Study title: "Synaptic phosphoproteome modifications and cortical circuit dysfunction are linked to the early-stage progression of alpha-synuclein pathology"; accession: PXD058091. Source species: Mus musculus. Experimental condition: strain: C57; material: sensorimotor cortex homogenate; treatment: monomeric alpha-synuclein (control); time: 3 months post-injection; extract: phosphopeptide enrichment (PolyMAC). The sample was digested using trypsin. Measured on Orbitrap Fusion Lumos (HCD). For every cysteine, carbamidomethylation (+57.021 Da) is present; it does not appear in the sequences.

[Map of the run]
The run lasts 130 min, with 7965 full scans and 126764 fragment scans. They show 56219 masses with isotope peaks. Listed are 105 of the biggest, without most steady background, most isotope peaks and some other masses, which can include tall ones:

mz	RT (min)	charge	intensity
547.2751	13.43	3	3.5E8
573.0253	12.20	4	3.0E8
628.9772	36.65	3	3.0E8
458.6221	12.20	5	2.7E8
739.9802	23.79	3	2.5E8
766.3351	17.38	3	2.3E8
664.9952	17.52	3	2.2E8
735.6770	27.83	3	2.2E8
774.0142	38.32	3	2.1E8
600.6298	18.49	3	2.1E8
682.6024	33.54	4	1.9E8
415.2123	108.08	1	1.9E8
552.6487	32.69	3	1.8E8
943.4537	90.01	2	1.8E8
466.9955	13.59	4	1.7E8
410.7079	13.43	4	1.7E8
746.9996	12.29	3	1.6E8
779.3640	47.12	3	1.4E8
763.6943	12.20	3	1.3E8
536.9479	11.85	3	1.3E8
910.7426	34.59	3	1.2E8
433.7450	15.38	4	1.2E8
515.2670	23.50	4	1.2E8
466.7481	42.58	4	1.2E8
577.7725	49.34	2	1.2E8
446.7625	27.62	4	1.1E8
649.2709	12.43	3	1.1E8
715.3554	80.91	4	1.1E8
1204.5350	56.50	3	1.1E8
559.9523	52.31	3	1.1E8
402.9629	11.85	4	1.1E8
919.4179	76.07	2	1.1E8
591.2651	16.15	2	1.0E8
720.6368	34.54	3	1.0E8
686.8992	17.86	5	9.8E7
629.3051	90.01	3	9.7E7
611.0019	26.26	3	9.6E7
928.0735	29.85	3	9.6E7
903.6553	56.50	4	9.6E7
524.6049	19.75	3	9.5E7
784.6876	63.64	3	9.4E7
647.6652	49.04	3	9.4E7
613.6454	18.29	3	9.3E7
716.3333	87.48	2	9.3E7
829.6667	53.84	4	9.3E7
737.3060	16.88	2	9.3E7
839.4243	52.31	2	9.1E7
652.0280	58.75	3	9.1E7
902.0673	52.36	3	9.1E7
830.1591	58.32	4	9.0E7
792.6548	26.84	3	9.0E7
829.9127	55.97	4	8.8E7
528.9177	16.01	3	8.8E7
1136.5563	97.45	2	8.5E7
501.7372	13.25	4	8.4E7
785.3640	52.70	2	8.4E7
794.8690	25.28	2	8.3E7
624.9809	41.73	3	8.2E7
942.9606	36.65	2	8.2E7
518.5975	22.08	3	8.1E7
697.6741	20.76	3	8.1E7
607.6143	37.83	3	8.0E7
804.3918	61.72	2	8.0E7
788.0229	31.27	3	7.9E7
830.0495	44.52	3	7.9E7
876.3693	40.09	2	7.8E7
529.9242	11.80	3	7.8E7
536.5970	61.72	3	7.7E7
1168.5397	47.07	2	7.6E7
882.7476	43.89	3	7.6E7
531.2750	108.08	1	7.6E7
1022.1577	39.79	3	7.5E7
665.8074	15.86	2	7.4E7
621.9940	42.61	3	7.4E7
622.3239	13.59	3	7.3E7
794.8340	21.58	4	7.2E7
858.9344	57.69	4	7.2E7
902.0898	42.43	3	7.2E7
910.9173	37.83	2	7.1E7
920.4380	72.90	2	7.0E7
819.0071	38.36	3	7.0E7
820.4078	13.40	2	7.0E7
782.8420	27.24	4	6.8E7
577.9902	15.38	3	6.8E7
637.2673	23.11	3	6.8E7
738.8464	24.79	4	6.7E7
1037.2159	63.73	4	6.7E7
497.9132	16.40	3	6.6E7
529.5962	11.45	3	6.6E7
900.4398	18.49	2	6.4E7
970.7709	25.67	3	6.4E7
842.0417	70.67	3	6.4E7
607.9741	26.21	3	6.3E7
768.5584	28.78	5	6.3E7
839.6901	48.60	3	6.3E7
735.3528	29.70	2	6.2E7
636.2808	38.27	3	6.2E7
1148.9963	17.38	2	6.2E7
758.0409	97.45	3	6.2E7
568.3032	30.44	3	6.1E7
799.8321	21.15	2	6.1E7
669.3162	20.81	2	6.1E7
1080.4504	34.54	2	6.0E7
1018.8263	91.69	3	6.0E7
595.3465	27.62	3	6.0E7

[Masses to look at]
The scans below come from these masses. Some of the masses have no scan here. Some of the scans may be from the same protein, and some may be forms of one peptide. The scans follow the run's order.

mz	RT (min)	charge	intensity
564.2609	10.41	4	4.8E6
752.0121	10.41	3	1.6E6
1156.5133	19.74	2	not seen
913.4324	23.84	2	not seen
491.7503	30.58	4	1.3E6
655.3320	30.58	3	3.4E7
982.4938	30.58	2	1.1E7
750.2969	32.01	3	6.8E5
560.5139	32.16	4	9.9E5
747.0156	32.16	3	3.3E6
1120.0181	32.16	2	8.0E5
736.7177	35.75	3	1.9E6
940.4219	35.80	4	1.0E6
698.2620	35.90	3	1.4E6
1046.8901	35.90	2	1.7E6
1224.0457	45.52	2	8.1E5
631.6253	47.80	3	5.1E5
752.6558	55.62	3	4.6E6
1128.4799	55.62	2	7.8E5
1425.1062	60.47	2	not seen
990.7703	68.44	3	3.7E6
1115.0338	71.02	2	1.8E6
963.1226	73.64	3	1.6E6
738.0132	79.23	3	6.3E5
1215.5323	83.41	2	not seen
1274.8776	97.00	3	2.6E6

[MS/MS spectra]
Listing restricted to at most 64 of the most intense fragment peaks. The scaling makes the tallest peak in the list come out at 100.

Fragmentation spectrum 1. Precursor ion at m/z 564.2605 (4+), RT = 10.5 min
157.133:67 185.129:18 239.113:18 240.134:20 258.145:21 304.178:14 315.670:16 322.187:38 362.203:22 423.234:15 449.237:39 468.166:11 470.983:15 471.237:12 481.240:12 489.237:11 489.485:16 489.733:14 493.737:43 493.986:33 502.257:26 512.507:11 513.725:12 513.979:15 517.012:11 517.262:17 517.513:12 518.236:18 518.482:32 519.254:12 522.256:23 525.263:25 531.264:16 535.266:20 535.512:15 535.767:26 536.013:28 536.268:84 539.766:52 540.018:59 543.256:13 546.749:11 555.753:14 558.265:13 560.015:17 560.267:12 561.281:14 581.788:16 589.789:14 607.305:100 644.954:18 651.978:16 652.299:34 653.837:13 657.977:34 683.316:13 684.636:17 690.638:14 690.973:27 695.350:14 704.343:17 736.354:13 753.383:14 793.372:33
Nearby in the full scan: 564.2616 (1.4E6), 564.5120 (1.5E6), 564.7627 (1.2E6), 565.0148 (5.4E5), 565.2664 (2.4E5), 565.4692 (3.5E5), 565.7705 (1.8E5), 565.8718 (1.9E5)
Top hit: ALHTCS[+79.9663]PTKKEQGEASSSQK
Conf.: 0.90
Close rivals: ALHTCSPT[+79.9663]KKEQGEASSSQK (0.05)
From: Potassium voltage-gated channel subfamily KQT member 5 (Kcnq5, Q9JK45)
Labelled peaks for the first candidate: y3 = 362.203 | y4 = 449.237 | y5 = 536.268 | y6 = 607.305 | y7 = 736.354 | y8 = 793.372 | y11^2 = 589.789 | y12^2 = 653.837 | y14^3 = 502.257 | y17^3 = 644.954 | y18^3 = 690.638 | b2 = 185.129 | b3 = 322.187 | b4 = 423.234 | y2-NH3 = 258.145 | y13-H2O^2 = 695.350 | b3-H2O = 304.178 | b6-H3PO4 = 652.299 | a2 = 157.133 | parent-H3PO4^4 = 539.766 | int(HT) = 239.113 | parent-H3PO4^4 iso1 = 540.018 | y18^3 iso1 = 690.973

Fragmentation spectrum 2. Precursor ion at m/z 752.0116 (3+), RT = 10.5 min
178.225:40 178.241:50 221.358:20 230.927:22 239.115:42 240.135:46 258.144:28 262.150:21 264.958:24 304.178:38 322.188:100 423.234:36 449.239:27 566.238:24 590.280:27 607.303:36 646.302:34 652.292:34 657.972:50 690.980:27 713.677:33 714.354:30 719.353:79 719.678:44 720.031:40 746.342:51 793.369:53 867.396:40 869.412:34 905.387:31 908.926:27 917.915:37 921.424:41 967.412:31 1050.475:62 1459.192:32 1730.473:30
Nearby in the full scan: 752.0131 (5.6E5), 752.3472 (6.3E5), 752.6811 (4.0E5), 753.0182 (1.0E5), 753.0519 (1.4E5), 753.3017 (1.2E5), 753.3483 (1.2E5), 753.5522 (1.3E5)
Same neutral mass as scan 1, in a different charge state and at about the same time. Recurring here: scan 1's b3, b4, y4, y6 and y8.
Top hit: ALHTCS[+79.9663]PTKKEQGEASSSQK
Conf.: 0.80
Close rivals: ALHTCSPT[+79.9663]KKEQGEASSSQK (0.10)
From: Potassium voltage-gated channel subfamily KQT member 5 (Kcnq5, Q9JK45)
Labelled peaks for the first candidate: y4 = 449.239 | y6 = 607.303 | y8 = 793.369 | y9 = 921.424 | y10 = 1050.475 | b3 = 322.188 | b4 = 423.234 | y2-NH3 = 258.144 | y6-NH3 = 590.280 | y16-H3PO4^2 = 867.396 | b3-H2O = 304.178 | b6-H3PO4 = 652.292 | parent-H3PO4^3 = 719.353 | parent-NH3^3 = 746.342 | int(HT) = 239.115

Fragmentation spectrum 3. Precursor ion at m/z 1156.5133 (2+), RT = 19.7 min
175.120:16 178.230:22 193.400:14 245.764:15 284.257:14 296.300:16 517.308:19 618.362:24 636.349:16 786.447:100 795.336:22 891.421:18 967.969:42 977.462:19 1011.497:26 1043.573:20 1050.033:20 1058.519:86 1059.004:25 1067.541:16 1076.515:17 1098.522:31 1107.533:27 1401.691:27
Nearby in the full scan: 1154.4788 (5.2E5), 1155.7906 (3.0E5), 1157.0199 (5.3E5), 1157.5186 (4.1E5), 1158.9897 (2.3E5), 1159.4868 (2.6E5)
Top hit: SSSPGAGGGHSTSTSTS[+79.9663]PATTLQR
Conf.: 0.35
Close rivals: SSSPGAGGGHS[+79.9663]TSTSTSPATTLQR (0.05); SSSPGAGGGHSTSTS[+79.9663]TSPATTLQR (0.05); something unlisted (0.55)
From: IQ motif and SEC7 domain-containing protein 2 (Iqsec2, Q5DU25), if the peptide is right
Labelled peaks for the first candidate: y1 = 175.120 | y4 = 517.308 | y5 = 618.362 | y7 = 786.447 | b10 = 795.336 | parent-H3PO4^2 = 1107.533

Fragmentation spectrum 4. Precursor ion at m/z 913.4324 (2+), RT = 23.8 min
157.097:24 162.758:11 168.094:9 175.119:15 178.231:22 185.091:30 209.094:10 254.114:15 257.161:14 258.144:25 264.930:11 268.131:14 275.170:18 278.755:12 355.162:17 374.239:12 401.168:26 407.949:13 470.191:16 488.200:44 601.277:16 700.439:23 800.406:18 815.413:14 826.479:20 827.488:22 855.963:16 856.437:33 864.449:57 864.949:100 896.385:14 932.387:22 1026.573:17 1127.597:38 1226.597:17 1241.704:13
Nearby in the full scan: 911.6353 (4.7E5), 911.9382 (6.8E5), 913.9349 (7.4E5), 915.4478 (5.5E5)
Top hit: SPSTDITAEGS[+79.9663]PTKVQK
Conf.: 0.95
From: Potassium voltage-gated channel subfamily KQT member 5 (Kcnq5, Q9JK45)
Labelled peaks: y2 = 275.170 | y3 = 374.239 | y6 = 700.439 | b2 = 185.091 | b5 = 488.200 | b6 = 601.277 | y2-H2O = 257.161 | y2-NH3 = 258.144 | y8-H3PO4 = 826.479 | y10-H3PO4 = 1026.573 | y11-H3PO4 = 1127.597 | b3-H2O = 254.114 | b4-H2O = 355.162 | b5-H2O = 470.191 | a2 = 157.097 | parent-H3PO4^2 = 864.449 | int(PSTD) = 401.168 | parent-H3PO4^2 iso1 = 864.949

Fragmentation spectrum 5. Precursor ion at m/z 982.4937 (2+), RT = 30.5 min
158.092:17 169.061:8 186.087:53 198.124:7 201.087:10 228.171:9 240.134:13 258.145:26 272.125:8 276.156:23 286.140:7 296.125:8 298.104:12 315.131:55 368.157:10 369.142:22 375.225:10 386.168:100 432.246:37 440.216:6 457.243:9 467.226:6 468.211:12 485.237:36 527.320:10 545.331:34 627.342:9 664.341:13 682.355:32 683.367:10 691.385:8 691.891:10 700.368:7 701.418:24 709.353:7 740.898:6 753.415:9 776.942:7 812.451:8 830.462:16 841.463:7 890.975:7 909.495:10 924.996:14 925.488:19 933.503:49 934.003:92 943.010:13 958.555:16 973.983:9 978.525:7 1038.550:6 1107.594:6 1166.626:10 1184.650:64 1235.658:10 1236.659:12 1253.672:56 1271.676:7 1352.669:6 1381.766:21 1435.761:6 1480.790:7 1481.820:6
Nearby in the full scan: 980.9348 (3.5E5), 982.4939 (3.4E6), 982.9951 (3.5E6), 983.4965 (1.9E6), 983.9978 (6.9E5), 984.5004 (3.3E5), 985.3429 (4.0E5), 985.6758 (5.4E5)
Top hit: NAEAVKS[+79.9663]PEKEGVLGVEK
Conf.: 0.99
From: AP-3 complex subunit delta-1 (Ap3d1, O54774)
Labelled peaks: y2 = 276.156 | y3 = 375.225 | y4 = 432.246 | y5 = 545.331 | y7 = 701.418 | y8 = 830.462 | y9 = 958.555 | y11 = 1184.650 | b2 = 186.087 | b3 = 315.131 | b4 = 386.168 | b5 = 485.237 | y2-H2O = 258.145 | y5-H2O = 527.320 | y8-H2O = 812.451 | y12-H3PO4 = 1253.672 | y12-H3PO4^2 = 627.342 | y13-H3PO4 = 1381.766 | y13-H3PO4^2 = 691.385 | b2-NH3 = 169.061 | b3-NH3 = 298.104 | b4-H2O = 368.157 | b4-NH3 = 369.142 | b5-H2O = 467.226 | b5-NH3 = 468.211 | b7-H3PO4 = 682.355 | a2 = 158.092 | a5 = 457.243 | parent-H3PO4^2 = 933.503 | parent-NH3^2 = 973.983 | int(AE) = 201.087 | int(VK) = 228.171 | int(AEA) = 272.125 | int(EGV) = 286.140 | y13-H3PO4^2 iso1 = 691.891 | parent-H3PO4^2 iso1 = 934.003

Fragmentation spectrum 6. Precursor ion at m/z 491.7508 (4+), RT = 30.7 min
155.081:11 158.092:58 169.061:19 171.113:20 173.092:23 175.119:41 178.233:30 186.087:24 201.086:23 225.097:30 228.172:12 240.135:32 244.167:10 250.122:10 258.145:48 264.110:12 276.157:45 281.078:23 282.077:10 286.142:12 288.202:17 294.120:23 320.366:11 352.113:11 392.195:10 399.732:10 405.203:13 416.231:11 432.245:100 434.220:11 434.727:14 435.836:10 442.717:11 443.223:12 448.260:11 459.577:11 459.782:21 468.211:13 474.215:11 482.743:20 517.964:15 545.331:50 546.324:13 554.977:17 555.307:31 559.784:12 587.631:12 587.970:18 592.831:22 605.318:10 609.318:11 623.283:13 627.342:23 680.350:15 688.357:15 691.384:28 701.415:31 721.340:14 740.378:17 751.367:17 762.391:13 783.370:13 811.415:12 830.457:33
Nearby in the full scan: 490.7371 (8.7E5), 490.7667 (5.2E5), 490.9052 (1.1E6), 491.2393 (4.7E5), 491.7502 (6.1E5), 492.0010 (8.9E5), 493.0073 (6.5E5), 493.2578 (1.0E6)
Same neutral mass as scan 5, in a different charge state and at about the same time. The peaks in common include that scan's b2, y2, y4, y5, y7 and y8.
Top hit: NAEAVKS[+79.9663]PEKEGVLGVEK
Conf.: 0.99
From: AP-3 complex subunit delta-1 (Ap3d1, O54774)
Labelled peaks: y2 = 276.157 | y4 = 432.245 | y5 = 545.331 | y7 = 701.415 | y8 = 830.457 | y11^2 = 592.831 | y13^2 = 740.378 | b2 = 186.087 | y2-H2O = 258.145 | y12-H3PO4^2 = 627.342 | y13-H3PO4^2 = 691.384 | b2-NH3 = 169.061 | b5-NH3 = 468.211 | b11-H2O^2 = 623.283 | a2 = 158.092 | int(AV) = 171.113 | int(AE-CO) = 173.092 | int(AE) = 201.086 | int(VK) = 228.172 | int(EGV) = 286.142

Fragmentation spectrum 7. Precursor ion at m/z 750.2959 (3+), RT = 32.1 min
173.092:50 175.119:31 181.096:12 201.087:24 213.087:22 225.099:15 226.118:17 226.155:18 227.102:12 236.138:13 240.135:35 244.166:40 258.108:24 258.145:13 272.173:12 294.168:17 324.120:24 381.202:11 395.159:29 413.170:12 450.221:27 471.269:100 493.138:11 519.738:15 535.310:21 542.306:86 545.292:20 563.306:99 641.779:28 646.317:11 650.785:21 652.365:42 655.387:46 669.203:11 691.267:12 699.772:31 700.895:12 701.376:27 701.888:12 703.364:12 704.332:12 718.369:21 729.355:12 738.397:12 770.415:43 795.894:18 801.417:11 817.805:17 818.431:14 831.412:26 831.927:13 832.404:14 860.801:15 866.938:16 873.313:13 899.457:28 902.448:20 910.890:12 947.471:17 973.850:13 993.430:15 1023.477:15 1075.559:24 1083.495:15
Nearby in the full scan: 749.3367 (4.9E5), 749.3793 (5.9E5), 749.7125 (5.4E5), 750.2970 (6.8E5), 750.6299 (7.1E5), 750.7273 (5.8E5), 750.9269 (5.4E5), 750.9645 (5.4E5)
Top hit: RHSS[+79.9663]LPT[+79.9663]ES[+79.9663]DEDIAPAQR
Conf.: 0.90
Close rivals: RHS[+79.9663]SLPT[+79.9663]ES[+79.9663]DEDIAPAQR (0.05)
From: AP-3 complex subunit delta-1 (Ap3d1, O54774)
Labelled peaks for the first candidate: y1 = 175.119 | y4 = 471.269 | y4^2 = 236.138 | y5 = 542.306 | y6 = 655.387 | y7 = 770.415 | y8 = 899.457 | b2 = 294.168 | b3 = 381.202 | b16^2 = 973.850 | y10-H3PO4 = 1083.495 | b4-H3PO4 = 450.221 | b5-H3PO4 = 563.306 | int(APA) = 240.135

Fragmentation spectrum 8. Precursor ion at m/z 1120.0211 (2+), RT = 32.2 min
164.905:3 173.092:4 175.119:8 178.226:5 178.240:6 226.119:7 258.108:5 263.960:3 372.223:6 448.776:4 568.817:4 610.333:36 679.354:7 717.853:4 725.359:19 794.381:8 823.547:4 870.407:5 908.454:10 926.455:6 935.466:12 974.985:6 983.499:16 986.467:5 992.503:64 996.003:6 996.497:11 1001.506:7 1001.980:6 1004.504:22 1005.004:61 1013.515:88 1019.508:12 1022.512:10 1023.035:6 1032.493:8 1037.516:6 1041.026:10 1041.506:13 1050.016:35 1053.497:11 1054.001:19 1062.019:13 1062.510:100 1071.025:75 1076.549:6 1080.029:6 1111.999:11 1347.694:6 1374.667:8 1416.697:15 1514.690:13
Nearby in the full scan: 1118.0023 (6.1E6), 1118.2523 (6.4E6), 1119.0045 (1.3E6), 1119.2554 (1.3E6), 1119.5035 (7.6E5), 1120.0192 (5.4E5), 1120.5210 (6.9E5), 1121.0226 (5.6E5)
Top hit: DPLGARDS[+79.9663]PGRESQYQNLR
Conf.: 0.85
Close rivals: something unlisted (0.15)
From: IQ motif and SEC7 domain-containing protein 2 (Iqsec2, Q5DU25)
Labelled peaks: y1 = 175.119 | y7 = 908.454 | y8 = 1037.516 | y11 = 1347.694 | y12 = 1514.690 | y18^2 = 1062.510 | b6 = 610.333 | b7 = 725.359 | y8-H2O = 1019.508 | y12-H3PO4 = 1416.697 | y18-H3PO4^2 = 1013.515 | y18-H2O^2 = 1053.497 | y18-NH3^2 = 1054.001 | b8-H3PO4 = 794.381 | b16-H3PO4^2 = 870.407 | parent-H3PO4^2 = 1071.025

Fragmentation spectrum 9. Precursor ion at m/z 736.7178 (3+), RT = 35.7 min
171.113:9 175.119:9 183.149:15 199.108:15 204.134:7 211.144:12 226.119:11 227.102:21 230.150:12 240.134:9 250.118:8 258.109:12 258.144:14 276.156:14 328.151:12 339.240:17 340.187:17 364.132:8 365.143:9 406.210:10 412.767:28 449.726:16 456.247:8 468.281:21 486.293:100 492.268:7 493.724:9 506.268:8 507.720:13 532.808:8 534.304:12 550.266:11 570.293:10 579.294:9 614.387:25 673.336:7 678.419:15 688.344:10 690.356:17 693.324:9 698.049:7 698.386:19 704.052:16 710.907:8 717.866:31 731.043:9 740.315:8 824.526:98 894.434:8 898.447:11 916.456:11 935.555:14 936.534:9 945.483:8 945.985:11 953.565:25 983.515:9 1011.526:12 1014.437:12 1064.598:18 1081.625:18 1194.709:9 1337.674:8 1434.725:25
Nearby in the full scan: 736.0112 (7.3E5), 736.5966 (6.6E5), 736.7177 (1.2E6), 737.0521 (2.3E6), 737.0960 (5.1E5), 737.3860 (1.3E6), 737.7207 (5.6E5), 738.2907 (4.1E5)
Top hit: KNYKSS[+79.9663]PEIQEPIKPLEK
Conf.: 0.75
Close rivals: KNYKS[+79.9663]SPEIQEPIKPLEK (0.25)
From: RAB11-binding protein RELCH (Relch, Q148V7)
Labelled peaks for the first candidate: y2 = 276.156 | y4 = 486.293 | y5 = 614.387 | y7 = 824.526 | y7^2 = 412.767 | y8 = 953.565 | y9 = 1081.625 | y10 = 1194.709 | y12^2 = 710.907 | b3 = 406.210 | b4 = 534.304 | b8 = 1014.437 | b8^2 = 507.720 | y2-H2O = 258.144 | y4-H2O = 468.281 | y8-H2O = 935.555 | y8-NH3 = 936.534 | y9-NH3 = 1064.598 | y9-NH3^2 = 532.808 | b2-NH3 = 226.119 | b6-H3PO4 = 690.356 | b8-H3PO4 = 916.456 | parent-H3PO4^3 = 704.052 | parent-NH3^3 = 731.043 | int(PI-CO) = 183.149 | int(PE-CO) = 199.108 | int(PI) = 211.144 | int(PE) = 227.102 | int(QE) = 258.109 | int(PIK) = 339.240 | int(PEI) = 340.187 | int(PIKPLE) = 678.419

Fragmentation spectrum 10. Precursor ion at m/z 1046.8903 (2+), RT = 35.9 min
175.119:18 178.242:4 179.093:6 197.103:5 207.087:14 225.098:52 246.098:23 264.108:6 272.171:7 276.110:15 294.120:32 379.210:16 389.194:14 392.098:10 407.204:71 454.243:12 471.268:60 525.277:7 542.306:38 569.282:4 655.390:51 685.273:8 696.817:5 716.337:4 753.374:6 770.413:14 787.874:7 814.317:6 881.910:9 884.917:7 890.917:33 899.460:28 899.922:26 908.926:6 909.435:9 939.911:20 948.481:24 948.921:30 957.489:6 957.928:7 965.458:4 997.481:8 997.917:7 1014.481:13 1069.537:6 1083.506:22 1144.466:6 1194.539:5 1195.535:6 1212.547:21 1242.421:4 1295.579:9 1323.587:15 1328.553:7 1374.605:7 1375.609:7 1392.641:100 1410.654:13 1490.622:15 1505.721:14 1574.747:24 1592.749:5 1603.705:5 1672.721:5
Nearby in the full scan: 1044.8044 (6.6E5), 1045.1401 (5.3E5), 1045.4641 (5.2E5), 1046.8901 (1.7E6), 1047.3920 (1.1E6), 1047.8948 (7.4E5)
Against scan 7, the neutral mass is about 156.10 Da lighter. The peaks in common include scan 7's y1, y4, y5, y6, y7 and y8. Moved by the same mass: scan 7's b3 to 225.098 (b2 here).
Top hit: HSS[+79.9663]LPT[+79.9663]ES[+79.9663]DEDIAPAQR
Conf.: 0.98
From: AP-3 complex subunit delta-1 (Ap3d1, O54774)
Labelled peaks: y1 = 175.119 | y4 = 471.268 | y5 = 542.306 | y6 = 655.390 | y7 = 770.413 | y8 = 899.460 | y9 = 1014.481 | b2 = 225.098 | b3 = 392.098 | y4-NH3 = 454.243 | y5-NH3 = 525.277 | y10-H3PO4 = 1083.506 | y11-H3PO4 = 1212.547 | y13-H3PO4 = 1490.622 | y14-H3PO4 = 1603.705 | b2-H2O = 207.087 | b3-H3PO4 = 294.120 | b4-H3PO4 = 407.204 | b6-H3PO4 = 685.273 | b7-H3PO4 = 814.317 | a2 = 197.103

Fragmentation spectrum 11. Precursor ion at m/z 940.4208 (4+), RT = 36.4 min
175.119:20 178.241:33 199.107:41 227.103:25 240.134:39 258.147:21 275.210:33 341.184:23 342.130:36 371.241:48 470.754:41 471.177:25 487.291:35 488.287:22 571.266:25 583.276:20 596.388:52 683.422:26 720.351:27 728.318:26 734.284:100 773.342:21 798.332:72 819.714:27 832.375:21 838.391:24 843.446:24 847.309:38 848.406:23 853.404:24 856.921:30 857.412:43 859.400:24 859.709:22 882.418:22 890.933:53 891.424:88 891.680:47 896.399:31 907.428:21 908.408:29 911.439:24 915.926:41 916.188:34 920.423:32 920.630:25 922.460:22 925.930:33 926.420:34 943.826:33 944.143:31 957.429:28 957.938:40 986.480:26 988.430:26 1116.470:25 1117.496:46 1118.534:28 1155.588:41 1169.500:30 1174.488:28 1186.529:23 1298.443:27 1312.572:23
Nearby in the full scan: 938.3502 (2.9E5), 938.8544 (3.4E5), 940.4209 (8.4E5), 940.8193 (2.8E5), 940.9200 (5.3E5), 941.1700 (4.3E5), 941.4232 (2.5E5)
Top hit: [+42.0106]-ANENHGS[+79.9663]PREGASLLSHS[+79.9663]PGTSSQSQPCSPKPVR
Conf.: 0.60
Close rivals: [+42.0106]-ANENHGS[+79.9663]PREGAS[+79.9663]LLSHSPGTSSQSQPCSPKPVR (0.05); [+42.0106]-ANENHGS[+79.9663]PREGASLLS[+79.9663]HSPGTSSQSQPCSPKPVR (0.05); [+42.0106]-ANENHGS[+79.9663]PREGASLLSHSPGTSS[+79.9663]QSQPCSPKPVR (0.05); something unlisted (0.25)
From: mRNA (2'-O-methyladenosine-N(6)-)-methyltransferase (Pcif1, P59114), if the peptide is right
Labelled peaks for the first candidate: y1 = 175.119 | y3 = 371.241 | y5 = 596.388 | y6 = 683.422 | y7 = 843.446 | y8^2 = 470.754 | y10 = 1155.588 | y16^2 = 856.921 | b4 = 471.177 | y13-H2O^2 = 720.351 | y16-NH3^2 = 848.406 | b7-H3PO4 = 734.284 | b10-H3PO4 = 1116.470 | b17-H3PO4^2 = 891.424 | parent-H3PO4^4 = 915.926

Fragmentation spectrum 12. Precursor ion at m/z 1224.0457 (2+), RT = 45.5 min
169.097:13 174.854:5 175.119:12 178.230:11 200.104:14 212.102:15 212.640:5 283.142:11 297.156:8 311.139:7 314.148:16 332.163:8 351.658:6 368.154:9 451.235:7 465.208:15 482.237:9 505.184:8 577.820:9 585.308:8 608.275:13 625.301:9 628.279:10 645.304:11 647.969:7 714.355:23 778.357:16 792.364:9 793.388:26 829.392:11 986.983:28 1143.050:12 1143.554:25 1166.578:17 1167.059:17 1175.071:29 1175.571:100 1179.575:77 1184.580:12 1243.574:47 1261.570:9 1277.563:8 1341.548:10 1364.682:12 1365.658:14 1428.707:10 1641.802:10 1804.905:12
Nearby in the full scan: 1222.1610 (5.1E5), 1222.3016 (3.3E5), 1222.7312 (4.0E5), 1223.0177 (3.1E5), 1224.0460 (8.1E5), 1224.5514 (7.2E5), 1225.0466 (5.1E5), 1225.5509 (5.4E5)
Top hit: AQNPAYFEGKPAS[+79.9663]LDEGAM[+15.9949]AGAR
Conf.: 0.90
From: IQ motif and SEC7 domain-containing protein 2 (Iqsec2, Q5DU25)
Labelled peaks: y1 = 175.119 | y8 = 778.357 | y13 = 1341.548 | b2 = 200.104 | b3 = 314.148 | b5 = 482.237 | b6 = 645.304 | b7 = 792.364 | y7-CH4SO = 585.308 | y8-CH4SO = 714.355 | y13-H3PO4 = 1243.574 | y13-CH4SO = 1277.563 | y15-H3PO4 = 1428.707 | b5-NH3 = 465.208 | b6-NH3 = 628.279 | parent-H3PO4^2 = 1175.071 | int(NPA) = 283.142 | int(PAY) = 332.163 | int(PAYFE) = 608.275

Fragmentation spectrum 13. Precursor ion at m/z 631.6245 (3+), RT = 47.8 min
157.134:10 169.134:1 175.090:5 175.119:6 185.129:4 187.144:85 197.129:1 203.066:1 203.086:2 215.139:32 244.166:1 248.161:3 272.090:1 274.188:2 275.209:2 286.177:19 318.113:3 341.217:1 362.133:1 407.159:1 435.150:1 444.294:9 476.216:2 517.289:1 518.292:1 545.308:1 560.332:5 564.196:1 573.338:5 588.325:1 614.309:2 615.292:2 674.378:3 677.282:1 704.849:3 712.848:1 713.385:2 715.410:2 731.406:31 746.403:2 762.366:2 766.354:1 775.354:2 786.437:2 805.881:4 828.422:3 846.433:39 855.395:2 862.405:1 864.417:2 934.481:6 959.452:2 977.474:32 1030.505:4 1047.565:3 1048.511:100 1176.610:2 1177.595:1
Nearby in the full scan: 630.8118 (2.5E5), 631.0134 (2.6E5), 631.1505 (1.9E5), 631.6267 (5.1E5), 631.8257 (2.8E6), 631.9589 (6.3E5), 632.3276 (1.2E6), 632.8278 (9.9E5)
Top hit: ALSDS[+79.9663]YELSTDLQDKK
Conf.: 0.90
From: IQ motif and SEC7 domain-containing protein 2 (Iqsec2, Q5DU25)
Labelled peaks: y2 = 275.209 | y4 = 518.292 | y6 = 746.403 | y8 = 934.481 | y9 = 1047.565 | y10 = 1176.610 | b2 = 185.129 | y12-H3PO4^2 = 704.849 | y13-H3PO4^2 = 762.366 | y14-H3PO4^2 = 805.881 | a2 = 157.134 | a3 = 244.166

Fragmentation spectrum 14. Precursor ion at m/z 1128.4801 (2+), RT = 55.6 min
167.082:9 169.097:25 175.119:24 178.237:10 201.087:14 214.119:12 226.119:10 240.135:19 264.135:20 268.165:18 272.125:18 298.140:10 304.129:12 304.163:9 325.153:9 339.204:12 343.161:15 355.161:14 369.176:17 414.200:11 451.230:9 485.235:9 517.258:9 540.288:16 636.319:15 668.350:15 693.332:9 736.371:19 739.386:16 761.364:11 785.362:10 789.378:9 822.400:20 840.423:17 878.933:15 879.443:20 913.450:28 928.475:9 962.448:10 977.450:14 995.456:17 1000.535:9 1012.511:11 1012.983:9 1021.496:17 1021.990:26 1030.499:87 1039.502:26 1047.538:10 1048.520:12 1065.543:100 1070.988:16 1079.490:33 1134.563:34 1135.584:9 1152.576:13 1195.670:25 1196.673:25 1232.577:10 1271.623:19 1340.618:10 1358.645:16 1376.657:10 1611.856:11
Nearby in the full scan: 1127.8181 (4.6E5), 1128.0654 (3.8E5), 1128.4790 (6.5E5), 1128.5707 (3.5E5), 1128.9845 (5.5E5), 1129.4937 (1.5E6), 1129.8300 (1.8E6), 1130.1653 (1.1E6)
Top hit: SFS[+79.9663]LGDLSHS[+79.9663]PQTAQHVER
Conf.: 0.95
Close rivals: S[+79.9663]FSLGDLSHS[+79.9663]PQTAQHVER (0.05)
From: Coiled-coil domain-containing protein 177 (Ccdc177, Q3UHB8)
Labelled peaks for the first candidate: y1 = 175.119 | y2 = 304.163 | y4 = 540.288 | y5 = 668.350 | y6 = 739.386 | y9 = 1065.543 | y13^2 = 785.362 | y9-H2O = 1047.538 | y9-NH3 = 1048.520 | y10-H3PO4 = 1134.563 | y11-H3PO4 = 1271.623 | y11-H3PO4^2 = 636.319 | y12-H3PO4 = 1358.645 | y13-H3PO4^2 = 736.371 | y15-H3PO4^2 = 822.400 | y16-H3PO4^2 = 878.933 | y17-H3PO4^2 = 962.448 | b3-H3PO4 = 304.129 | b8-H3PO4 = 789.378 | parent-H3PO4^2 = 1079.490

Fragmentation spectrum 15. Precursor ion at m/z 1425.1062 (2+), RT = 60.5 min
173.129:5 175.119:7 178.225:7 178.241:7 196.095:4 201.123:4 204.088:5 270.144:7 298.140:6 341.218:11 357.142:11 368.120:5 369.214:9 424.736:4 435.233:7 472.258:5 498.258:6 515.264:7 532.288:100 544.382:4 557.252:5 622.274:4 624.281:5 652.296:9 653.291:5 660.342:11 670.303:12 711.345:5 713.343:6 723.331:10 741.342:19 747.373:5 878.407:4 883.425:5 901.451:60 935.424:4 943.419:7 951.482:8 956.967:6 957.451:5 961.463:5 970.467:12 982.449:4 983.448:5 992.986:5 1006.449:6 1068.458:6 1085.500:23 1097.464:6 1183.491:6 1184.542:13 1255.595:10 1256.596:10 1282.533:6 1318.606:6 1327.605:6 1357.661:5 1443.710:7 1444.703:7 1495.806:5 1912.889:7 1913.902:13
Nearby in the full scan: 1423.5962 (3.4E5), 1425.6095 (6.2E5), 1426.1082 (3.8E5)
Top hit: TVS[+79.9663]VEGDAPGSDLSTAVDS[+79.9663]PGSQPPYR
Conf.: 0.90
Close rivals: T[+79.9663]VSVEGDAPGSDLSTAVDS[+79.9663]PGSQPPYR (0.05)
From: a variant or close relative of IQ motif and SEC7 domain-containing protein 2 (Iqsec2, Q5DU25)
Labelled peaks for the first candidate: y1 = 175.119 | y3 = 435.233 | y4 = 532.288 | y5 = 660.342 | y6 = 747.373 | y8 = 901.451 | y9 = 1068.458 | y10 = 1183.491 | y11 = 1282.533 | b2 = 201.123 | b3 = 368.120 | y4-NH3 = 515.264 | y8-H2O = 883.425 | y9-H3PO4 = 970.467 | y10-H3PO4 = 1085.500 | y12-H3PO4 = 1255.595 | y14-H3PO4 = 1443.710 | y19-H3PO4 = 1912.889 | y19-H3PO4^2 = 956.967 | b3-H3PO4 = 270.144 | b4-H3PO4 = 369.214 | b5-H3PO4 = 498.258 | b7-H3PO4 = 670.303 | b8-H3PO4 = 741.342 | b11-H3PO4 = 982.449 | b12-H3PO4 = 1097.464 | a2 = 173.129 | int(PGSD) = 357.142 | int(PGSDLS) = 557.252 | b11-H3PO4 iso1 = 983.448 | y12-H3PO4 iso1 = 1256.596 | y14-H3PO4 iso1 = 1444.703 | y19-H3PO4 iso1 = 1913.902

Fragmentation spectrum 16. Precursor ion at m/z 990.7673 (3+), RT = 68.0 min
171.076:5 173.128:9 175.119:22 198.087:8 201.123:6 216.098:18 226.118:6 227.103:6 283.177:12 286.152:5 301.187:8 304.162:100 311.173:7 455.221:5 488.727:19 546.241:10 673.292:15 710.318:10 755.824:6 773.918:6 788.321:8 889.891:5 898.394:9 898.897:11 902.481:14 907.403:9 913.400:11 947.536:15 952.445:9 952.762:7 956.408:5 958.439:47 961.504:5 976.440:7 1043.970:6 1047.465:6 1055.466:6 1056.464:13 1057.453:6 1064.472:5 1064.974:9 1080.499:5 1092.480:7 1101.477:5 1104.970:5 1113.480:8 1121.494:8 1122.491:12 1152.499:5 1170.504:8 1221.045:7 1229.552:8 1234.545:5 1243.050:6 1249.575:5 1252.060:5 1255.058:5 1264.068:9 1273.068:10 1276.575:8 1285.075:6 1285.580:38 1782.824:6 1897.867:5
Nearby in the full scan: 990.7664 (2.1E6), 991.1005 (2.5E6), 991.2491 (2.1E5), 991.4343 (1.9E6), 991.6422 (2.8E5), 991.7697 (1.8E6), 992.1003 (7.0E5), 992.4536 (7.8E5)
Top hit: AGSISTLDS[+79.9663]LDFARYSDDGNRETDER
Conf.: 0.40
Close rivals: AGSISTLDSLDFARYS[+79.9663]DDGNRETDER (0.35); AGSIS[+79.9663]TLDSLDFARYSDDGNRETDER (0.05); something unlisted (0.20)
From: RAB11-binding protein RELCH (Relch, Q148V7)
Labelled peaks for the first candidate: y1 = 175.119 | y2 = 304.162 | y8 = 976.440 | y8^2 = 488.727 | y9^2 = 546.241 | y18^2 = 1113.480 | b3 = 216.098 | b23^2 = 1276.575 | y2-H2O = 286.152 | y8-H2O = 958.439 | y15-NH3^2 = 907.403 | y18-H3PO4^2 = 1064.472 | b3-H2O = 198.087 | b4-H2O = 311.173 | b11-H2O = 1122.491 | b21-H2O^2 = 1152.499 | b24-H3PO4^2 = 1285.075 | int(SI-CO) = 173.128 | int(SI) = 201.123 | y18-H3PO4^2 iso1 = 1064.974

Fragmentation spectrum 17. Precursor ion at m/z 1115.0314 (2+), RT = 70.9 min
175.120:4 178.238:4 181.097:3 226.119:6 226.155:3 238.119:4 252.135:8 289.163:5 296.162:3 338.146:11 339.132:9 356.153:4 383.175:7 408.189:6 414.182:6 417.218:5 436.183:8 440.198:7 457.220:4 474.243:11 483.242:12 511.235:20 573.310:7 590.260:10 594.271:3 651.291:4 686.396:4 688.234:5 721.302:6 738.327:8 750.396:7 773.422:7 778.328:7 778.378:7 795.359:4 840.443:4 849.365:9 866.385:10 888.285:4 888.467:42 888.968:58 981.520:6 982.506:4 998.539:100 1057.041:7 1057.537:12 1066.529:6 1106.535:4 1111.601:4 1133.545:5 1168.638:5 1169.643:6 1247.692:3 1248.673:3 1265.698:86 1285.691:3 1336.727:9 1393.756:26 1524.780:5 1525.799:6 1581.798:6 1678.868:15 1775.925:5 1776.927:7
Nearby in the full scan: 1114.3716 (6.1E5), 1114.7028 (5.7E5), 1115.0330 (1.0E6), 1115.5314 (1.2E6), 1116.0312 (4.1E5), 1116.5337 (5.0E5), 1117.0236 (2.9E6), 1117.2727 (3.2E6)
Top hit: QSGT[+79.9663]PPGMGAPGIPGASIVGGAGGR
Conf.: 0.75
Close rivals: QS[+79.9663]GTPPGMGAPGIPGASIVGGAGGR (0.20)
From: RAB11-binding protein RELCH (Relch, Q148V7)
Labelled peaks for the first candidate: y1 = 175.120 | y3 = 289.163 | y5 = 417.218 | y6 = 474.243 | y7 = 573.310 | y8 = 686.396 | y9 = 773.422 | y12 = 998.539 | y13 = 1111.601 | y14 = 1168.638 | y15 = 1265.698 | y16 = 1336.727 | y17 = 1393.756 | y18 = 1524.780 | y19 = 1581.798 | y20 = 1678.868 | y21 = 1775.925 | y21^2 = 888.467 | y6-NH3 = 457.220 | y12-NH3 = 981.520 | y15-H2O = 1247.692 | y15-NH3 = 1248.673 | b4-H3PO4 = 356.153 | b7-NH3 = 688.234 | b8-H3PO4 = 738.327 | b9-H3PO4 = 795.359 | b10-H3PO4 = 866.385 | b13-H3PO4 = 1133.545 | parent-NH3^2 = 1106.535 | int(GAP) = 226.119 | int(PPG) = 252.135 | int(PPGM) = 383.175 | int(PGMGA) = 414.182 | int(PPGMG) = 440.198 | int(PPGMGA) = 511.235 | y21^2 iso1 = 888.968 | y14 iso1 = 1169.643 | y21 iso1 = 1776.927

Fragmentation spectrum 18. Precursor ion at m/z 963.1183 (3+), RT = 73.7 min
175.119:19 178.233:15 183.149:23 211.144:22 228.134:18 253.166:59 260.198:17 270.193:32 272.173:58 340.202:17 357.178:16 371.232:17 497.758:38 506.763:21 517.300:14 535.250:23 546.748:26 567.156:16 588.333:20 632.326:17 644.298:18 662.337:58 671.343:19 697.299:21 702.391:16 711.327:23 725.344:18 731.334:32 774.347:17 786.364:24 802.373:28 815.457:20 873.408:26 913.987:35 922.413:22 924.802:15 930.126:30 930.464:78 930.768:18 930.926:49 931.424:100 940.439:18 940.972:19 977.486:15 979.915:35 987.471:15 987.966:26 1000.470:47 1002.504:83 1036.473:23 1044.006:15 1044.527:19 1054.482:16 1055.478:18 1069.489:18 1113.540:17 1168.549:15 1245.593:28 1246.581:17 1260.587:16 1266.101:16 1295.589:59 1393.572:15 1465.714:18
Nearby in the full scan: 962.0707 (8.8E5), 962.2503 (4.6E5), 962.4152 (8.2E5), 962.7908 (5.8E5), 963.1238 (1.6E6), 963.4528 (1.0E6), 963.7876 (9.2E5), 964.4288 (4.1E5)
Top hit: WIPLSSDSQAPLAQPES[+79.9663]PTASAGDEPR
Conf.: 0.90
Close rivals: LRPS[+79.9663]RSAEDLTDGSYDDILNAEQLK selected as M+1 (0.05)
From: OTU domain-containing protein 7B (Otud7b, B2RUR8)
Labelled peaks for the first candidate: y1 = 175.119 | y2 = 272.173 | y6 = 644.298 | y7 = 731.334 | y8 = 802.373 | y10 = 1000.470 | y13 = 1393.572 | y13^2 = 697.299 | y11-H3PO4 = 1069.489 | y11-H3PO4^2 = 535.250 | y13-H3PO4 = 1295.589 | y25-H3PO4^2 = 1245.593 | parent-H3PO4^3 = 930.464 | int(PTAS) = 357.178

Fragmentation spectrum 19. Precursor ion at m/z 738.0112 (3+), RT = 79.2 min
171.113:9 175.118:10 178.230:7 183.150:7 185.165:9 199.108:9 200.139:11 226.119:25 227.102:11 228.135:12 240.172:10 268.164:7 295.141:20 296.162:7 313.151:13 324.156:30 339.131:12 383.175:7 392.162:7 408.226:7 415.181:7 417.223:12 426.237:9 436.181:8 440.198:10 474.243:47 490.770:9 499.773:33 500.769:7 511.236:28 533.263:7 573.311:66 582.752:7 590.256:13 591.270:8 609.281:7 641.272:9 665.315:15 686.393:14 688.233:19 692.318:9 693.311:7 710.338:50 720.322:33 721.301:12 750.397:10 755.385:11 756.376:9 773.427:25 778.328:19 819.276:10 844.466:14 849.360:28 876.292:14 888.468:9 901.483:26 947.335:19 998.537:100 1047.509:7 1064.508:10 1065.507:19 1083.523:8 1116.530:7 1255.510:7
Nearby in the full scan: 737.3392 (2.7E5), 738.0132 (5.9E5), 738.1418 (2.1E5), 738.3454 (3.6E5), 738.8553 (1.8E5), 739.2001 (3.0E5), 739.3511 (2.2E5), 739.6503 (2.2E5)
Top hit: [-17.0265]-QSGT[+79.9663]PPGMGAPGIPGASIVGGAGGR
Conf.: 0.80
Close rivals: [-17.0265]-QS[+79.9663]GTPPGMGAPGIPGASIVGGAGGR (0.15)
From: RAB11-binding protein RELCH (Relch, Q148V7)
Labelled peaks for the first candidate: y1 = 175.118 | y5 = 417.223 | y6 = 474.243 | y7 = 573.311 | y8 = 686.393 | y9 = 773.427 | y10 = 844.466 | y11 = 901.483 | y12 = 998.537 | y12^2 = 499.773 | y21^2 = 888.468 | b7 = 688.233 | b8 = 819.276 | b9 = 876.292 | b10 = 947.335 | y12-H2O^2 = 490.770 | b4-H3PO4 = 339.131 | b5-H3PO4 = 436.181 | b7-H3PO4 = 590.256 | b8-H3PO4 = 721.301 | b9-H3PO4 = 778.328 | b10-H3PO4 = 849.360 | b13-H3PO4 = 1116.530 | int(GI) = 171.113 | int(GAP) = 226.119 | int(PGI) = 268.164 | int(PGAS) = 313.151 | int(PPGM) = 383.175 | int(PGASI) = 426.237 | int(PPGMG) = 440.198 | int(PPGMGA) = 511.236

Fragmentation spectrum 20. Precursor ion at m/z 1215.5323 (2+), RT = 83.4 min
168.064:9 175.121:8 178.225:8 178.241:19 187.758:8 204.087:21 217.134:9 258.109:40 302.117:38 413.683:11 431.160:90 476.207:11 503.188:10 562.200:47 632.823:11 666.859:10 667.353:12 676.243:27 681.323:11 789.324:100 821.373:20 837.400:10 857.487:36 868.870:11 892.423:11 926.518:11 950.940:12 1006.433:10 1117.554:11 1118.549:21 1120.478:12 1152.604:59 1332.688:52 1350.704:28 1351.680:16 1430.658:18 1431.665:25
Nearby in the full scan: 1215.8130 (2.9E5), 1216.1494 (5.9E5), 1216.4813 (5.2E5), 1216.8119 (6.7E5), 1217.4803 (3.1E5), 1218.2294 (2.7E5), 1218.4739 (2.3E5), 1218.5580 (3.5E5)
Top hit: [+42.0106]-MQEMNLLPT[+79.9663]PES[+79.9663]PVTRQEK
Conf.: 0.99
From: 26S proteasome regulatory subunit 6A (Psmc3, O88685)
Labelled peaks: y7 = 857.487 | y13^2 = 821.373 | b2 = 302.117 | b3 = 431.160 | b4 = 562.200 | b5 = 676.243 | b6 = 789.324 | y10-H3PO4 = 1152.604 | y12-H3PO4 = 1430.658 | y18-NH3^2 = 1120.478 | int(QE) = 258.109 | int(QEMN) = 503.188 | y12-H3PO4 iso1 = 1431.665

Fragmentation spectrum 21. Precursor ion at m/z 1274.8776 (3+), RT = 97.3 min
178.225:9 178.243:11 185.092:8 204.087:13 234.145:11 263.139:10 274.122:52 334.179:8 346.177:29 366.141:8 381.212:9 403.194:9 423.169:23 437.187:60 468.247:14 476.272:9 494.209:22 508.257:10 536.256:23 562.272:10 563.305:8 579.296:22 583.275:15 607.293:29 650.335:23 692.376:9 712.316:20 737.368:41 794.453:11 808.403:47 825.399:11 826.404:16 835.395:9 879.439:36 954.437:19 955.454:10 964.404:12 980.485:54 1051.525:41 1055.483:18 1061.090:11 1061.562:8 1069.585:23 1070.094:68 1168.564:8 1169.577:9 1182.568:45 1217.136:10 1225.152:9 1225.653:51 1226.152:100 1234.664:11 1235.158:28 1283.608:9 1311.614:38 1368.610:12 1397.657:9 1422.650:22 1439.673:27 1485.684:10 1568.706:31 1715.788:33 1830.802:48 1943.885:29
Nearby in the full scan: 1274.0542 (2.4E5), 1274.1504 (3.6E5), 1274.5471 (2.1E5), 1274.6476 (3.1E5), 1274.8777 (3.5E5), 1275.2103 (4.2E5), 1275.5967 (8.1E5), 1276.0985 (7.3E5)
Top hit: GLPY[+79.9663]GGSCGGGIDGGGSSVTTSGEFSNDITELEDSFSK selected as M+1
Conf.: 0.55
Close rivals: GLPYGGSCGGGIDGGGSSVTTSGEFS[+79.9663]NDITELEDSFSK selected as M+1 (0.15); GLPYGGS[+79.9663]CGGGIDGGGSSVTTSGEFSNDITELEDSFSK selected as M+1 (0.05); something unlisted (0.25)
From: IQ motif and SEC7 domain-containing protein 2 (Iqsec2, Q5DU25), if the peptide is right
Labelled peaks for the first candidate: y2 = 234.145 | y3 = 381.212 | y4 = 468.247 | y5 = 583.275 | y6 = 712.316 | y7 = 825.399 | y8 = 954.437 | y9 = 1055.483 | y10 = 1168.564 | y11 = 1283.608 | y12 = 1397.657 | y7 iso1 = 826.404 | y10 iso1 = 1169.577

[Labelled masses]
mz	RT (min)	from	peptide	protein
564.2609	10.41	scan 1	ALHTCS[+79.9663]PTKKEQGEASSSQK (site uncertain)	Kcnq5
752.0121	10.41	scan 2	ALHTCS[+79.9663]PTKKEQGEASSSQK (site uncertain)	Kcnq5
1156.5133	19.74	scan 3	SSSPGAGGGHSTSTSTS[+79.9663]PATTLQR (only a guess)	Iqsec2, if the peptide is right
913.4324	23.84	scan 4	SPSTDITAEGS[+79.9663]PTKVQK	Kcnq5
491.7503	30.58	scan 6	NAEAVKS[+79.9663]PEKEGVLGVEK	Ap3d1
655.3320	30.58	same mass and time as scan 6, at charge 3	NAEAVKS[+79.9663]PEKEGVLGVEK	Ap3d1
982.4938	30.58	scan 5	NAEAVKS[+79.9663]PEKEGVLGVEK	Ap3d1
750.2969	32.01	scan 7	RHSS[+79.9663]LPT[+79.9663]ES[+79.9663]DEDIAPAQR (site uncertain)	Ap3d1
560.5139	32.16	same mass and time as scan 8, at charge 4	DPLGARDS[+79.9663]PGRESQYQNLR	Iqsec2
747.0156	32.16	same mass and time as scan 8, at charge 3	DPLGARDS[+79.9663]PGRESQYQNLR	Iqsec2
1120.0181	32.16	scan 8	DPLGARDS[+79.9663]PGRESQYQNLR	Iqsec2
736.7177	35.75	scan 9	KNYKSS[+79.9663]PEIQEPIKPLEK (site uncertain)	Relch
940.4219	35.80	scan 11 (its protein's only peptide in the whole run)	[+42.0106]-ANENHGS[+79.9663]PREGASLLSHS[+79.9663]PGTSSQSQPCSPKPVR (uncertain)	Pcif1, if the peptide is right (rests on one peptide)
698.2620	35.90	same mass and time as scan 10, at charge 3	HSS[+79.9663]LPT[+79.9663]ES[+79.9663]DEDIAPAQR	Ap3d1
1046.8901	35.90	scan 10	HSS[+79.9663]LPT[+79.9663]ES[+79.9663]DEDIAPAQR	Ap3d1
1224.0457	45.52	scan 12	AQNPAYFEGKPAS[+79.9663]LDEGAM[+15.9949]AGAR	Iqsec2
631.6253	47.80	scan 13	ALSDS[+79.9663]YELSTDLQDKK	Iqsec2
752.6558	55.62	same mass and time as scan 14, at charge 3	SFS[+79.9663]LGDLSHS[+79.9663]PQTAQHVER (site uncertain)	Ccdc177
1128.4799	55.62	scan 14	SFS[+79.9663]LGDLSHS[+79.9663]PQTAQHVER (site uncertain)	Ccdc177
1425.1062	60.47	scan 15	TVS[+79.9663]VEGDAPGSDLSTAVDS[+79.9663]PGSQPPYR (site uncertain)	a variant or close relative of Iqsec2
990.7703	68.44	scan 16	AGSISTLDS[+79.9663]LDFARYSDDGNRETDER (site uncertain)	Relch
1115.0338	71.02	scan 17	QSGT[+79.9663]PPGMGAPGIPGASIVGGAGGR (site uncertain)	Relch
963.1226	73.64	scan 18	WIPLSSDSQAPLAQPES[+79.9663]PTASAGDEPR	Otud7b
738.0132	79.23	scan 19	[-17.0265]-QSGT[+79.9663]PPGMGAPGIPGASIVGGAGGR (site uncertain)	Relch
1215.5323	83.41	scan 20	[+42.0106]-MQEMNLLPT[+79.9663]PES[+79.9663]PVTRQEK	Psmc3
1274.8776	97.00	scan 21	GLPY[+79.9663]GGSCGGGIDGGGSSVTTSGEFSNDITELEDSFSK selected as M+1 (uncertain)	Iqsec2, if the peptide is right

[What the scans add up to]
- Scans 1, 2 and 4: 2 peptides of Potassium voltage-gated channel subfamily KQT member 5 (Kcnq5, Q9JK45). These scans cover residues 400-419 and 448-464 of its 933 residues.
- Scans 5, 6, 7 and 10: 3 peptides of AP-3 complex subunit delta-1 (Ap3d1, O54774). These scans cover residues 752-769 and 819-836 of its 1199 residues.
- Scans 8, 12, 13 and 15: 4 peptides of IQ motif and SEC7 domain-containing protein 2 (Iqsec2, Q5DU25) or of its close relatives. Scans 3 and 21 may belong here too.
- Scans 9, 16, 17 and 19: 3 peptides of RAB11-binding protein RELCH (Relch, Q148V7). These scans cover residues 140-164, 178-203 and 239-256 of its 1216 residues.